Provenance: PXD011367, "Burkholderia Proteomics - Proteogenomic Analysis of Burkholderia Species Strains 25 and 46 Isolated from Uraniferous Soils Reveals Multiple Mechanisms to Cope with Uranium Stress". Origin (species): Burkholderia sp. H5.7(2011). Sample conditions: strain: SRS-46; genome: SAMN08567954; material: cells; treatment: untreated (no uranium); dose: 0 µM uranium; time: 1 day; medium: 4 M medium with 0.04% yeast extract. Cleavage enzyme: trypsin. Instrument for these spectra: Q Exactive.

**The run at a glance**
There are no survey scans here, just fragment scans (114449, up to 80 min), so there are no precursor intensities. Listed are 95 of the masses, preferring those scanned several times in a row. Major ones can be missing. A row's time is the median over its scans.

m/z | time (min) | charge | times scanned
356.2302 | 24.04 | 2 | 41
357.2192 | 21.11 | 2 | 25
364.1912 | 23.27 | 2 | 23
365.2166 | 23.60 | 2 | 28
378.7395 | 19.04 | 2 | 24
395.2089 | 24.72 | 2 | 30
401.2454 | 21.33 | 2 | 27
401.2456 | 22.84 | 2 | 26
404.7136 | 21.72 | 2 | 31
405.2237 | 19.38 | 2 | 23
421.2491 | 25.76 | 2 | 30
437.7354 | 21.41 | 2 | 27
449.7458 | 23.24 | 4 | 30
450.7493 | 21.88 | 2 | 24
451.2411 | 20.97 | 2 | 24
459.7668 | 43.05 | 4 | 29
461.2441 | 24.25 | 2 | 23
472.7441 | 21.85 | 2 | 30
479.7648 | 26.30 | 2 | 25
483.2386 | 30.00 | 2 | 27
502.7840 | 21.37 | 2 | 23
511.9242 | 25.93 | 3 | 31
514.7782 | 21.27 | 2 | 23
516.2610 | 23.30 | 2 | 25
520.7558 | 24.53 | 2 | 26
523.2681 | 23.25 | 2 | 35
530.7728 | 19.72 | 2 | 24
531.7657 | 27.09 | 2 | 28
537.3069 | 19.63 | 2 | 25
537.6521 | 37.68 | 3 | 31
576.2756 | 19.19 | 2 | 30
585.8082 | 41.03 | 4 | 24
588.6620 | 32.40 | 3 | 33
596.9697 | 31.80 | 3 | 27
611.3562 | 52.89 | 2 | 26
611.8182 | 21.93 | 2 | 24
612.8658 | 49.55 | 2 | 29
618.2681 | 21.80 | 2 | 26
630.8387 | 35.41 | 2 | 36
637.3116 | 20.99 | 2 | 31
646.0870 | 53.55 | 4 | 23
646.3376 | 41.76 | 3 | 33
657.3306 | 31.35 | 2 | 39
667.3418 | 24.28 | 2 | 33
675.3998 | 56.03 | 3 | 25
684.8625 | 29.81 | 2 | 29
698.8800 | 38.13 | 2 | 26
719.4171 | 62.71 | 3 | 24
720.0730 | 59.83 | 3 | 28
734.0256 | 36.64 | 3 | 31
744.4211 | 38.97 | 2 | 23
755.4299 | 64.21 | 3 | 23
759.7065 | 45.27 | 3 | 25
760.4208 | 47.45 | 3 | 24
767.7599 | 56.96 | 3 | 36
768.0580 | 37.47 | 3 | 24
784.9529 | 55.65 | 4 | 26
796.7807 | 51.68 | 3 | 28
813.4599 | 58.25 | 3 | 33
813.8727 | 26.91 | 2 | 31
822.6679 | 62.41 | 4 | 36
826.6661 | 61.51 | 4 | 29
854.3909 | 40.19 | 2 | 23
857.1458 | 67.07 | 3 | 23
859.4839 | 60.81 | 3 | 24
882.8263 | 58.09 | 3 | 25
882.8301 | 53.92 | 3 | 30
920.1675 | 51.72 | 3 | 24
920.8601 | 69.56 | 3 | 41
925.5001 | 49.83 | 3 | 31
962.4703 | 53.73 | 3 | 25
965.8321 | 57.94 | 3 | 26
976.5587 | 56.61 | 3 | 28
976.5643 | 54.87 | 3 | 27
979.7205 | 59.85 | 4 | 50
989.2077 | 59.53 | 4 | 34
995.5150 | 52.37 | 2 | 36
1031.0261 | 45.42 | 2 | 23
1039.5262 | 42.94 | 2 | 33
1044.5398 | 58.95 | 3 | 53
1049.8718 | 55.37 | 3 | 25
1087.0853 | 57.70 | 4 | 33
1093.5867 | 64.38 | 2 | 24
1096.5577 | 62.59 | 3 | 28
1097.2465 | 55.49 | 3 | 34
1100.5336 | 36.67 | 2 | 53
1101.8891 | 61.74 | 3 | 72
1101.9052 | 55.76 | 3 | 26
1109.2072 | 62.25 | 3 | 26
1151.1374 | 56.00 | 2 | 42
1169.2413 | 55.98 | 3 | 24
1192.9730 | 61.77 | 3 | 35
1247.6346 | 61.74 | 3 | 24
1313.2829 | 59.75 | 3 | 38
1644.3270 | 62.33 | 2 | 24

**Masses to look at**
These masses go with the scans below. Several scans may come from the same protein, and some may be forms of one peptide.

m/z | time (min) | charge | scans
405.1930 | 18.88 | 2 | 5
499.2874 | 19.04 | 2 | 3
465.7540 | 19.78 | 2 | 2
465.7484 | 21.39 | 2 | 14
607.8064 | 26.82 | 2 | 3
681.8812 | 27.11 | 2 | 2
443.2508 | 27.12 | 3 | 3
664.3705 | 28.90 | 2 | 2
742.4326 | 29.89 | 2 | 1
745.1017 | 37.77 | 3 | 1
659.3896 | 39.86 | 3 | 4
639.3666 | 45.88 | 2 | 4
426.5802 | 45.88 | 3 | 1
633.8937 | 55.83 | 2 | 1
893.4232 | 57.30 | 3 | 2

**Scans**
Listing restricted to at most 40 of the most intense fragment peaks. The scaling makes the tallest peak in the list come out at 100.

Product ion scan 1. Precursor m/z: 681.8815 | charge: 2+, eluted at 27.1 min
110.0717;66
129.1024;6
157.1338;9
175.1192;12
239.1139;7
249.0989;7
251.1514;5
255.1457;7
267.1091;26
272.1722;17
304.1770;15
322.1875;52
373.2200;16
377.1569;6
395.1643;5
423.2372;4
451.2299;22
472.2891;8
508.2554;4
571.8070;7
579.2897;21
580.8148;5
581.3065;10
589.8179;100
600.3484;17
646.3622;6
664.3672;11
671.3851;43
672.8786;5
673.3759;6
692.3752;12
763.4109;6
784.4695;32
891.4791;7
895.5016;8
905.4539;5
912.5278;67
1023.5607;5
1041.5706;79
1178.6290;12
Matches: no peptide assigned

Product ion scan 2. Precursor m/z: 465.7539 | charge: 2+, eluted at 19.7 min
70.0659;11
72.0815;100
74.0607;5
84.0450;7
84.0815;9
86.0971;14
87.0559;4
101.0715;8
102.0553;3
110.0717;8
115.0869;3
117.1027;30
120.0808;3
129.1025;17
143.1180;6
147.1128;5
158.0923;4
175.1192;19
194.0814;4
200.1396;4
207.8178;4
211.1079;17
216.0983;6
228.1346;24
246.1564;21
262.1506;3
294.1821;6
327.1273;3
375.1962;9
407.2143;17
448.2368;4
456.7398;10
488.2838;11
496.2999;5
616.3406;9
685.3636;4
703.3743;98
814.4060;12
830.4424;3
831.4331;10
Matches:
1. VQSQLEAR | 0.99
Source protein: Glycine--tRNA ligase beta subunit (glyS, A0A107ETX8, Burkholderia ubonensis)
Fragment ions:
| m/z | ion |
|---|---|
| 72.0815 | Imm-V |
| 703.3743 | y6 |
| 228.1346 | b2 |
| 246.1564 | y2 |
| 175.1192 | y1 |
| 407.2143 | y7-H2O(2+) |
| 211.1079 | b2-NH3 |
| 86.0971 | Imm-L/I |
| 814.4060 | y7-NH3 |
| 488.2838 | y4 |
| 831.4331 | y7 |
| 375.1962 | y3 |
| 616.3406 | y5 |
| 101.0715 | Imm-Q |
| 84.0450 | Imm-E-H2O |
| 216.0983 | int QS |
| 200.1396 | a2 |
| 158.0923 | y1-NH3 |
| 102.0553 | Imm-E |

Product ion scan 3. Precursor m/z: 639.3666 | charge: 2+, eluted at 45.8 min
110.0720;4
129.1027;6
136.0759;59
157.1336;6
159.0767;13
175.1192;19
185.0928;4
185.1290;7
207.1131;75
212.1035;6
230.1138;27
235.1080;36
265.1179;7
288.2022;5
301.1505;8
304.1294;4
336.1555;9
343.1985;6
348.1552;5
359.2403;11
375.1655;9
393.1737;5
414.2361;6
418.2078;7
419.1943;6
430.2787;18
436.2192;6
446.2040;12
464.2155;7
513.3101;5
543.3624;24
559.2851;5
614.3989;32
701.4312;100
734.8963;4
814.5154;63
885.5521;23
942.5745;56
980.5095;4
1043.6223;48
Matches:
1. AYTGALSALAALR | 0.99
Source protein: Glycine--tRNA ligase beta subunit (glyS, A0A107ETX8, Burkholderia ubonensis)
Fragment ions:
| m/z | ion |
|---|---|
| 701.4312 | y7 |
| 207.1131 | a2 |
| 814.5154 | y8 |
| 136.0759 | Imm-Y |
| 942.5745 | y10 |
| 1043.6223 | y11 |
| 235.1080 | b2 |
| 614.3989 | y6 |
| 230.1138 | int TGA |
| 543.3624 | y5 |
| 885.5521 | y9 |
| 175.1192 | y1 |
| 430.2787 | y4 |
| 159.0767 | int TG |
| 446.2040 | b5-H2O |
| 359.2403 | y3 |
| 336.1555 | b3 |
| 375.1655 | b4-H2O |
| 265.1179 | int YT |
| 185.1290 | int AL |
| 464.2155 | b5 |
| 343.1985 | int TGAL |
| 212.1035 | int TGA-H2O |
| 436.2192 | a5 |
| 157.1336 | int AL-CO |
| 513.3101 | y11-H2O(2+) |
| 288.2022 | y2 |
| 559.2851 | b6-H2O |
| 393.1737 | b4 |

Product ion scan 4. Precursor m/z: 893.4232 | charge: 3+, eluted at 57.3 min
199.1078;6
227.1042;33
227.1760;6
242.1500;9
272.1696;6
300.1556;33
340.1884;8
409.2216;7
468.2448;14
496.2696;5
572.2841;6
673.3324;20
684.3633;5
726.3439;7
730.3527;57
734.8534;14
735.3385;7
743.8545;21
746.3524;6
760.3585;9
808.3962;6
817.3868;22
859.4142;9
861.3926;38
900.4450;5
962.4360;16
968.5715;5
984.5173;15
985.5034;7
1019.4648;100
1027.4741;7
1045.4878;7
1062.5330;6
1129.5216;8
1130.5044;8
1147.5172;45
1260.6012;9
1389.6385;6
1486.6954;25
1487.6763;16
Matches:
1. ADLLTDMVGEFPELQGTMGTYYAR | 0.99
Source protein: Glycine--tRNA ligase beta subunit (glyS, A0A107ETX8, Burkholderia ubonensis)
Fragment ions:
| m/z | ion |
|---|---|
| 1019.4648 | y9 |
| 730.3527 | y6 |
| 1147.5172 | y10 |
| 861.3926 | y7 |
| 227.1042 | int PE |
| 300.1556 | b3 |
| 1486.6954 | y13 |
| 817.3868 | y14(2+) |
| 743.8545 | y13(2+) |
| 673.3324 | y5 |
| 962.4360 | y8 |
| 734.8534 | y13-H2O(2+) |
| 468.2448 | int PELQ |
| 242.1500 | int LQ |
| 760.3585 | b7 |
| 1260.6012 | y11 |
| 859.4142 | b8 |
| 1129.5216 | y10-H2O |
| 1130.5044 | y10-NH3 |
| 340.1884 | int PEL |
| 1027.4741 | b10-H2O |
| 409.2216 | y3 |
| 1045.4878 | b10 |
| 735.3385 | y13-NH3(2+) |
| 227.1760 | int LL |
| 572.2841 | y4 |
| 199.1078 | int PE-CO |
| 808.3962 | y14-H2O(2+) |
| 1389.6385 | y12 |
| 496.2696 | b5-H2O |

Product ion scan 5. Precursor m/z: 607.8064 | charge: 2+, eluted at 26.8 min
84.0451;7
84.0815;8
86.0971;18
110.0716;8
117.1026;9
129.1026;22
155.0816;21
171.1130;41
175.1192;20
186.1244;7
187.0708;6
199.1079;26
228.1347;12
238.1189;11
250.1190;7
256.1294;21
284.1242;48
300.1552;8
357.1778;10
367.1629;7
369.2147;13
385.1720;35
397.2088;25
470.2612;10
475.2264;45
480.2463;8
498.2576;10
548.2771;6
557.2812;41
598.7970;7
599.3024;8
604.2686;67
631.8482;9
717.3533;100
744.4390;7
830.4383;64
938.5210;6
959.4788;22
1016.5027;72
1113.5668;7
Matches:
1. TPGEIIEGNER | 0.99
Source protein: Glycine--tRNA ligase beta subunit (glyS, A0A107ETX8, Burkholderia ubonensis)
Fragment ions:
| m/z | ion |
|---|---|
| 717.3533 | y6 |
| 1016.5027 | y9 |
| 604.2686 | y5 |
| 830.4383 | y7 |
| 284.1242 | int PGE |
| 475.2264 | y4 |
| 557.2812 | y10(2+) |
| 171.1130 | a2 |
| 385.1720 | b4 |
| 199.1079 | b2 |
| 397.2088 | int PGEI |
| 959.4788 | y8 |
| 155.0816 | int PG |
| 256.1294 | b3 |
| 175.1192 | y1 |
| 86.0971 | Imm-L/I |
| 228.1347 | a3 |
| 238.1189 | b3-H2O |
| 498.2576 | b5 |
| 470.2612 | a5 |
| 357.1778 | a4 |
| 599.3024 | prec-H2O(2+) isotope |
| 300.1552 | int GEI |
| 480.2463 | y8(2+) |
| 84.0451 | Imm-E-H2O |
| 598.7970 | prec-H2O(2+) |
| 367.1629 | b4-H2O |
| 187.0708 | int GE |
| 548.2771 | y10-H2O(2+) |

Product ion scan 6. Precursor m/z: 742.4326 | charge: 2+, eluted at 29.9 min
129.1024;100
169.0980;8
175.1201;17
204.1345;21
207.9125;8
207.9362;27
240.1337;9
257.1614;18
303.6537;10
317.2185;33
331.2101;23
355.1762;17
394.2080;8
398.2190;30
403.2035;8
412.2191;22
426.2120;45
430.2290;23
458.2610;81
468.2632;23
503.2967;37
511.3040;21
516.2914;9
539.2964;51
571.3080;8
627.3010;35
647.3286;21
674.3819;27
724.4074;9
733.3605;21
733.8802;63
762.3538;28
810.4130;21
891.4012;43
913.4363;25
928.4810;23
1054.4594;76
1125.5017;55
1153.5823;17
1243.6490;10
Matches: no peptide assigned

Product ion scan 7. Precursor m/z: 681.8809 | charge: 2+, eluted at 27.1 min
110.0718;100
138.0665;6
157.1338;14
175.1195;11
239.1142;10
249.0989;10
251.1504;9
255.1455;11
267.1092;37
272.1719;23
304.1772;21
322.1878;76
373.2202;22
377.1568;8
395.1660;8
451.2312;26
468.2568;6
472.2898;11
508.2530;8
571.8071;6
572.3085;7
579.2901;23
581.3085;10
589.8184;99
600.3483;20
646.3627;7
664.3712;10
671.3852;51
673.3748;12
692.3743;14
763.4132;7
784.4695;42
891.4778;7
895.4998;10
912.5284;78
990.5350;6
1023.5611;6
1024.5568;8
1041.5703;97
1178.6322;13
Matches: no confident match

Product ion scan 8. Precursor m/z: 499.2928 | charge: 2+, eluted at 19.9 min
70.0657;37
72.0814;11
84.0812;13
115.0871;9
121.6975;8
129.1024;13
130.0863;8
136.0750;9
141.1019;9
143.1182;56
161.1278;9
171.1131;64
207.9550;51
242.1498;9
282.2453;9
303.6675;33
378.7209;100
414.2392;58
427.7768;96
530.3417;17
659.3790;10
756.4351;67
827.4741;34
Matches:
1. AVAPEKQVR | 0.95
Source protein: Glycine--tRNA ligase beta subunit (glyS, A0A107ETX8, Burkholderia ubonensis)
Fragment ions:
| m/z | ion |
|---|---|
| 378.7209 | y6(2+) |
| 756.4351 | y6 |
| 171.1131 | b2 |
| 414.2392 | y7(2+) |
| 143.1182 | a2 |
| 70.0657 | Imm-P |
| 827.4741 | y7 |
| 530.3417 | y4 |
| 84.0812 | Imm-K-NH3 |
| 72.0814 | Imm-V |
| 659.3790 | y5 |
| 242.1498 | b3 |

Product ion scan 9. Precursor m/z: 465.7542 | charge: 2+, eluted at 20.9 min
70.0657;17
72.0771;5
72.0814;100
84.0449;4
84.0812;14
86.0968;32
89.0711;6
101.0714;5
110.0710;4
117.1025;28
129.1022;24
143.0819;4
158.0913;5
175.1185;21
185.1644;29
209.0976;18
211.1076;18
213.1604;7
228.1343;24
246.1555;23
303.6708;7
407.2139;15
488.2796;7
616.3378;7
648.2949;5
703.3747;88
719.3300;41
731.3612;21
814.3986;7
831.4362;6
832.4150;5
Same precursor as scan 2. Shared peaks include that scan's b2, y1, y2, y4, y5, y6 and y7.
Matches:
1. VQSQLEAR | 0.99
Source protein: Glycine--tRNA ligase beta subunit (glyS, A0A107ETX8, Burkholderia ubonensis)
Fragment ions:
| m/z | ion |
|---|---|
| 72.0814 | Imm-V |
| 703.3747 | y6 |
| 86.0968 | Imm-L/I |
| 228.1343 | b2 |
| 246.1555 | y2 |
| 175.1185 | y1 |
| 211.1076 | b2-NH3 |
| 407.2139 | y7-H2O(2+) |
| 814.3986 | y7-NH3 |
| 616.3378 | y5 |
| 488.2796 | y4 |
| 831.4362 | y7 |
| 101.0714 | Imm-Q |
| 158.0913 | y1-NH3 |
| 84.0449 | Imm-E-H2O |

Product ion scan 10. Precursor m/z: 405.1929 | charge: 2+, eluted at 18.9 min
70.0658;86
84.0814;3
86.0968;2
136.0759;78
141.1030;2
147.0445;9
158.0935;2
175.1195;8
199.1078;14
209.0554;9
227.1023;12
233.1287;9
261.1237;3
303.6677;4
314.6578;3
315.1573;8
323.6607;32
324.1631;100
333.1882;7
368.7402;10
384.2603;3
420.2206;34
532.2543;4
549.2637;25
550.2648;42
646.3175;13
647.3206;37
Matches:
1. M(+15.99)LESSAR | 0.75
Source protein: Uncharacterized protein (C5615_22750, A0A2S8ILE6, Burkholderia cepacia), if the peptide is right
Fragment ions:
| m/z | ion |
|---|---|
| 420.2206 | y4 |
| 549.2637 | y5 |
| 175.1195 | y1 |
| 333.1882 | y3 |
| 261.1237 | b2 |
| 86.0968 | Imm-L/I |
| 158.0935 | y1-NH3 |

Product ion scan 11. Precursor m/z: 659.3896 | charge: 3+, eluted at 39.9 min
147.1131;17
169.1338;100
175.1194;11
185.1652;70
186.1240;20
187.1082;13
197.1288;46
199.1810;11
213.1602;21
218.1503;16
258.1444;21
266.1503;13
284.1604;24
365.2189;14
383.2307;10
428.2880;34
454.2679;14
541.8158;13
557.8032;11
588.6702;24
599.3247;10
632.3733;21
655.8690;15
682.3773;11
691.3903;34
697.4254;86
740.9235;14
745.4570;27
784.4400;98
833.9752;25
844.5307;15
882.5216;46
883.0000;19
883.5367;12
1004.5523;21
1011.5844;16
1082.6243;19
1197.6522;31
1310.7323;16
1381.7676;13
Matches:
1. VLPVSVALDAEGKPTAPLAK | 0.99
Source protein: Glycine--tRNA ligase beta subunit (glyS, A0A107ETX8, Burkholderia ubonensis)
Fragment ions:
| m/z | ion |
|---|---|
| 169.1338 | int PV-CO |
| 784.4400 | y16(2+) |
| 697.4254 | y7 |
| 185.1652 | a2 |
| 197.1288 | int PV |
| 428.2880 | y4 |
| 691.3903 | y14(2+) |
| 1197.6522 | y12 |
| 833.9752 | y17(2+) |
| 588.6702 | y18(3+) |
| 284.1604 | int PVS |
| 258.1444 | int SVA |
| 213.1602 | b2 |
| 186.1240 | int GK |
| 1082.6243 | y11 |
| 147.1131 | y1 |
| 1310.7323 | y13 |
| 1011.5844 | y10 |
| 218.1503 | y2 |
| 655.8690 | y13(2+) |
| 740.9235 | y15(2+) |
| 454.2679 | int PVSVA |
| 187.1082 | int VS |
| 1381.7676 | y14 |
| 541.8158 | y11(2+) |
| 266.1503 | int PVS-H2O |
| 682.3773 | y14-H2O(2+) |
| 599.3247 | y12(2+) |
| 383.2307 | int PVSV |

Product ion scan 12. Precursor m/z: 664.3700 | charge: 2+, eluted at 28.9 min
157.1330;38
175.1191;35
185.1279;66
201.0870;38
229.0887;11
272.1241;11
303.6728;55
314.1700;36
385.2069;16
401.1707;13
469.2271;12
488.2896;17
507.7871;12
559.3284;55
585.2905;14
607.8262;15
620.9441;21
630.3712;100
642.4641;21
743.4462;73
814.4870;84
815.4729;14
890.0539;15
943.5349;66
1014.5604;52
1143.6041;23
Matches:
1. LAEAEALAAANKR | 0.99
Source protein: Glycine--tRNA ligase beta subunit (glyS, A0A107ETX8, Burkholderia ubonensis)
Fragment ions:
| m/z | ion |
|---|---|
| 630.3712 | y6 |
| 814.4870 | y8 |
| 743.4462 | y7 |
| 943.5349 | y9 |
| 185.1279 | b2 |
| 559.3284 | y5 |
| 1014.5604 | y10 |
| 157.1330 | a2 |
| 201.0870 | int AE |
| 314.1700 | b3 |
| 175.1191 | y1 |
| 1143.6041 | y11 |
| 488.2896 | y4 |
| 385.2069 | b4 |
| 607.8262 | y12(2+) |
| 585.2905 | b6 |
| 507.7871 | y10(2+) |
| 272.1241 | int AEA |

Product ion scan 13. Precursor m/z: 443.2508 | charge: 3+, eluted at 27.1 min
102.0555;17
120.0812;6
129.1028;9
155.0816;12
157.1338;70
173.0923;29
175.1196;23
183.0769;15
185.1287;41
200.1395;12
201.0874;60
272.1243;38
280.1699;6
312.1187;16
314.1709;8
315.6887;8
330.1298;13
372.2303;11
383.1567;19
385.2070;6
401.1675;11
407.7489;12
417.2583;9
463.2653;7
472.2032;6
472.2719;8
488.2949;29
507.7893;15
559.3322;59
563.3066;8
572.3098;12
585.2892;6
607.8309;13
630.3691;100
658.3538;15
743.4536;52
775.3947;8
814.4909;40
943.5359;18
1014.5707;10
The same neutral mass as scan 12, at another charge, but 2 min earlier. The peaks in common include scan 12's y5, y6, y7, y8, y9, y10, y10(2+) and y12(2+).
Matches:
1. LAEAEALAAANKR | 0.99
Source protein: Glycine--tRNA ligase beta subunit (glyS, A0A107ETX8, Burkholderia ubonensis)
Fragment ions:
| m/z | ion |
|---|---|
| 630.3691 | y6 |
| 157.1338 | a2 |
| 201.0874 | int AE |
| 559.3322 | y5 |
| 743.4536 | y7 |
| 185.1287 | b2 |
| 814.4909 | y8 |
| 272.1243 | int AEA |
| 173.0923 | int AE-CO |
| 488.2949 | y4 |
| 175.1196 | y1 |
| 943.5359 | y9 |
| 102.0555 | Imm-E |
| 312.1187 | int EAE-H2O |
| 183.0769 | int AE-H2O |
| 507.7893 | y10(2+) |
| 607.8309 | y12(2+) |
| 330.1298 | int EAE |
| 407.7489 | y8(2+) |
| 572.3098 | y11(2+) |
| 372.2303 | y7(2+) |
| 401.1675 | int AEAE |
| 1014.5707 | y10 |
| 417.2583 | y3 |
| 315.6887 | y6(2+) |
| 472.2719 | y9(2+) |
| 563.3066 | y11-H2O(2+) |
| 314.1709 | b3 |
| 463.2653 | y9-H2O(2+) |
| 280.1699 | y5(2+) |
| 385.2070 | b4 |
| 585.2892 | b6 |

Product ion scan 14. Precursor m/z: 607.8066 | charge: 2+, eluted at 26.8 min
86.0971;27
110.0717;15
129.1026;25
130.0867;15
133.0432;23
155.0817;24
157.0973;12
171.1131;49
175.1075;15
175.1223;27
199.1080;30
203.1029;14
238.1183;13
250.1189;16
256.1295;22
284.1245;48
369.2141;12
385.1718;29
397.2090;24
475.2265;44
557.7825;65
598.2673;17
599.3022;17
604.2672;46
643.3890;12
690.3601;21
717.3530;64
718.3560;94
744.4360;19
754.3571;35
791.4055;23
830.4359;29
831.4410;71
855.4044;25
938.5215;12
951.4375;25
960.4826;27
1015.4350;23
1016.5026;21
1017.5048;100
Same precursor as scan 5 and at about the same time. Recurring here: that scan's b2, b3, b4, y4, y5, y6, y7 and y9.
Matches:
1. TPGEIIEGNER | 0.99
Source protein: Glycine--tRNA ligase beta subunit (glyS, A0A107ETX8, Burkholderia ubonensis)
Fragment ions:
| m/z | ion |
|---|---|
| 717.3530 | y6 |
| 171.1131 | a2 |
| 284.1245 | int PGE |
| 604.2672 | y5 |
| 475.2265 | y4 |
| 199.1080 | b2 |
| 830.4359 | y7 |
| 385.1718 | b4 |
| 86.0971 | Imm-L/I |
| 397.2090 | int PGEI |
| 256.1295 | b3 |
| 1016.5026 | y9 |
| 238.1183 | b3-H2O |

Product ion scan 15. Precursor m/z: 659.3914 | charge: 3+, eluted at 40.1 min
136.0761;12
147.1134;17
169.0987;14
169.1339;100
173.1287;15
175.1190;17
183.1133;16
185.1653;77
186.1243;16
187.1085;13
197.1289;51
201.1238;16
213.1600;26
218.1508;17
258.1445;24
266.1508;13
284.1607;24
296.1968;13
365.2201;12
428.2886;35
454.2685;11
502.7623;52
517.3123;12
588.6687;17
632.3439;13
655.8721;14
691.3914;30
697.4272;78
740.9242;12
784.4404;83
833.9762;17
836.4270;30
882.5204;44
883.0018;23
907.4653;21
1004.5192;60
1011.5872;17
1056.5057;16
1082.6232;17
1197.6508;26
Same precursor as scan 11 and at about the same time. Recurring here: that scan's y11, y12, y13(2+), y14(2+), y15(2+), y16(2+), y17(2+) and y18(3+).
Matches:
1. VLPVSVALDAEGKPTAPLAK | 0.99
Source protein: Glycine--tRNA ligase beta subunit (glyS, A0A107ETX8, Burkholderia ubonensis)
Fragment ions:
| m/z | ion |
|---|---|
| 169.1339 | int PV-CO |
| 784.4404 | y16(2+) |
| 697.4272 | y7 |
| 185.1653 | a2 |
| 197.1289 | int PV |
| 428.2886 | y4 |
| 691.3914 | y14(2+) |
| 213.1600 | b2 |
| 1197.6508 | y12 |
| 284.1607 | int PVS |
| 258.1445 | int SVA |
| 218.1508 | y2 |
| 588.6687 | y18(3+) |
| 1011.5872 | y10 |
| 147.1134 | y1 |
| 833.9762 | y17(2+) |
| 1082.6232 | y11 |
| 186.1243 | int GK |
| 201.1238 | y2-NH3 |
| 169.0987 | int AP |
| 655.8721 | y13(2+) |
| 187.1085 | int VS |
| 266.1508 | int PVS-H2O |
| 740.9242 | y15(2+) |
| 454.2685 | int PVSVA |
Likely interfering peptide: VTLPAGFDATAVR [z=2] - y1 175.1190, y5 517.3123, y8 836.4270, y9 907.4653, y10 1004.5192

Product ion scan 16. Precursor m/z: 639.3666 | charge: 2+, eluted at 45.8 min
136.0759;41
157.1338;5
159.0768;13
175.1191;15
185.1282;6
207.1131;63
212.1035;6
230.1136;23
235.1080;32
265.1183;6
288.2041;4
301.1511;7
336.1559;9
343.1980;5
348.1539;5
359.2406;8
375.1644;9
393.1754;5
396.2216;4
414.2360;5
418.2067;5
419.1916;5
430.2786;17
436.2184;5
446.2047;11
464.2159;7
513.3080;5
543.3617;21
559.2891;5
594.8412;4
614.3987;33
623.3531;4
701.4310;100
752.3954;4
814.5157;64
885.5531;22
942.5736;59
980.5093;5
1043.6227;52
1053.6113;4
The same precursor as scan 3 and at about the same time. The peaks in common include that scan's y4, y5, y6, y7, y8, y9, y10 and y11.
Matches:
1. AYTGALSALAALR | 0.99
Source protein: Glycine--tRNA ligase beta subunit (glyS, A0A107ETX8, Burkholderia ubonensis)
Fragment ions:
| m/z | ion |
|---|---|
| 701.4310 | y7 |
| 814.5157 | y8 |
| 207.1131 | a2 |
| 942.5736 | y10 |
| 1043.6227 | y11 |
| 136.0759 | Imm-Y |
| 614.3987 | y6 |
| 235.1080 | b2 |
| 230.1136 | int TGA |
| 885.5531 | y9 |
| 543.3617 | y5 |
| 430.2786 | y4 |
| 175.1191 | y1 |
| 159.0768 | int TG |
| 446.2047 | b5-H2O |
| 336.1559 | b3 |
| 375.1644 | b4-H2O |
| 359.2406 | y3 |
| 464.2159 | b5 |
| 212.1035 | int TGA-H2O |
| 265.1183 | int YT |
| 185.1282 | int AL |
| 436.2184 | a5 |
| 157.1338 | int AL-CO |
| 343.1980 | int TGAL |
| 559.2891 | b6-H2O |
| 513.3080 | y11-H2O(2+) |
| 393.1754 | b4 |
| 288.2041 | y2 |
| 594.8412 | y12-H2O(2+) |

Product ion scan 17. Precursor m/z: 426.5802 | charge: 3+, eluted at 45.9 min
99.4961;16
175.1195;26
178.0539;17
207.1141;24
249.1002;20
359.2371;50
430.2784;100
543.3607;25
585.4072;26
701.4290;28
Same neutral mass as scan 3, at another charge and at about the same time. Recurring here: scan 3's y1, y3, y4, y5 and y7.
Matches:
1. AYTGALSALAALR | 0.90
Source protein: Glycine--tRNA ligase beta subunit (glyS, A0A107ETX8, Burkholderia ubonensis)
Fragment ions:
| m/z | ion |
|---|---|
| 430.2784 | y4 |
| 359.2371 | y3 |
| 701.4290 | y7 |
| 175.1195 | y1 |
| 543.3607 | y5 |
| 207.1141 | a2 |

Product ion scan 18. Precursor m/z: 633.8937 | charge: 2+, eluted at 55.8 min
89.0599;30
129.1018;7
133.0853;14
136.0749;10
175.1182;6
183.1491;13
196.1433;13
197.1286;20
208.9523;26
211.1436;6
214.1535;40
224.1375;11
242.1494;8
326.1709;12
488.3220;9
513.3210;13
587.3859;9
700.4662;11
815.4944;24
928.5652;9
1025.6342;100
Matches:
1. QLPLDLVSLLR | 0.99
Source protein: Glycine--tRNA ligase beta subunit (glyS, A0A107ETX8, Burkholderia ubonensis)
Fragment ions:
| m/z | ion |
|---|---|
| 1025.6342 | y9 |
| 214.1535 | a2 |
| 815.4944 | y7 |
| 513.3210 | y9(2+) |
| 183.1491 | int LP-CO |
| 326.1709 | int PLD |
| 700.4662 | y6 |
| 224.1375 | b2-H2O |
| 488.3220 | y4 |
| 587.3859 | y5 |
| 242.1494 | b2 |
| 211.1436 | int LP |
| 175.1182 | y1 |

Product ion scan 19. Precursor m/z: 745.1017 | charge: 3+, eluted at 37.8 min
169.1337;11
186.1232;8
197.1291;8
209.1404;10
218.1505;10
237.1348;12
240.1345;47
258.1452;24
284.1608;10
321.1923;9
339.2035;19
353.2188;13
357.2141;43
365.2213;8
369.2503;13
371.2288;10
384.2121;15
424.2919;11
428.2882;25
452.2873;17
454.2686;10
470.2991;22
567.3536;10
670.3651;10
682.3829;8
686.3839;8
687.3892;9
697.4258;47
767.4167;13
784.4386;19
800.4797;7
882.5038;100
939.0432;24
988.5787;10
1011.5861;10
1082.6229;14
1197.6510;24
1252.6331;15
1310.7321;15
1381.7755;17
Compared with scan 15, the neutral mass is about 257.13 Da heavier. The peaks in common include that scan's y2, y4, y7, y10, y11, y12 and y16(2+). Shifted by that mass: that scan's b2 to 470.2991 (b4 here).
Matches:
1. EKVLPVSVALDAEGKPTAPLAK | 0.99
Source protein: Glycine--tRNA ligase beta subunit (glyS, A0A107ETX8, Burkholderia ubonensis)
Fragment ions:
| m/z | ion |
|---|---|
| 882.5038 | y18(2+) |
| 697.4258 | y7 |
| 240.1345 | b2-H2O |
| 357.2141 | b3 |
| 428.2882 | y4 |
| 258.1452 | b2 |
| 939.0432 | y19(2+) |
| 1197.6510 | y12 |
| 470.2991 | b4 |
| 784.4386 | y16(2+) |
| 339.2035 | b3-H2O |
| 452.2873 | b4-H2O |
| 1381.7755 | y14 |
| 1310.7321 | y13 |
| 1082.6229 | y11 |
| 353.2188 | int APLA |
| 169.1337 | int PV-CO |
| 454.2686 | int PVSVA |
| 218.1505 | y2 |
| 567.3536 | b5 |
| 1011.5861 | y10 |
| 284.1608 | int PVS |
| 371.2288 | int SVAL |
| 988.5787 | y20(2+) |
| 682.3829 | y14-H2O(2+) |
| 186.1232 | int GK |
| 197.1291 | int PV |

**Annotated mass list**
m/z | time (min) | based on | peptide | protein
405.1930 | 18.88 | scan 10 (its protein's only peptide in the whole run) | M(+15.99)LESSAR (uncertain) | Uncharacterized protein (A0A2S8ILE6), if the peptide is right (rests on one peptide)
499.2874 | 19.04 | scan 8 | AVAPEKQVR | glyS
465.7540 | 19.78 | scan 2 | VQSQLEAR | glyS
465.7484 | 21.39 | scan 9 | VQSQLEAR | glyS
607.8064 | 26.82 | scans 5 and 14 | TPGEIIEGNER | glyS
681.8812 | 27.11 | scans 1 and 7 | unknown | -
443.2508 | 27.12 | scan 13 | LAEAEALAAANKR | glyS
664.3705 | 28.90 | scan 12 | LAEAEALAAANKR | glyS
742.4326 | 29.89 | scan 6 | unknown | -
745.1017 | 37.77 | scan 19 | EKVLPVSVALDAEGKPTAPLAK | glyS
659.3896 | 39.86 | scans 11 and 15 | VLPVSVALDAEGKPTAPLAK | glyS
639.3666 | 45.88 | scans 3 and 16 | AYTGALSALAALR | glyS
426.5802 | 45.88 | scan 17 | AYTGALSALAALR | glyS
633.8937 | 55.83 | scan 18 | QLPLDLVSLLR | glyS
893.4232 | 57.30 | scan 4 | ADLLTDMVGEFPELQGTMGTYYAR | glyS

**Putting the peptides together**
- Scans 2, 3, 4, 5, 8, 9, 11, 12, 13, 14, 15, 16, 17, 18 and 19: 9 peptides of Glycine--tRNA ligase beta subunit (glyS, A0A107ETX8, Burkholderia ubonensis). These scans cover residues 68-98, 320-330, 404-427, 504-514, 582-594 and 634-654 of its 699 residues.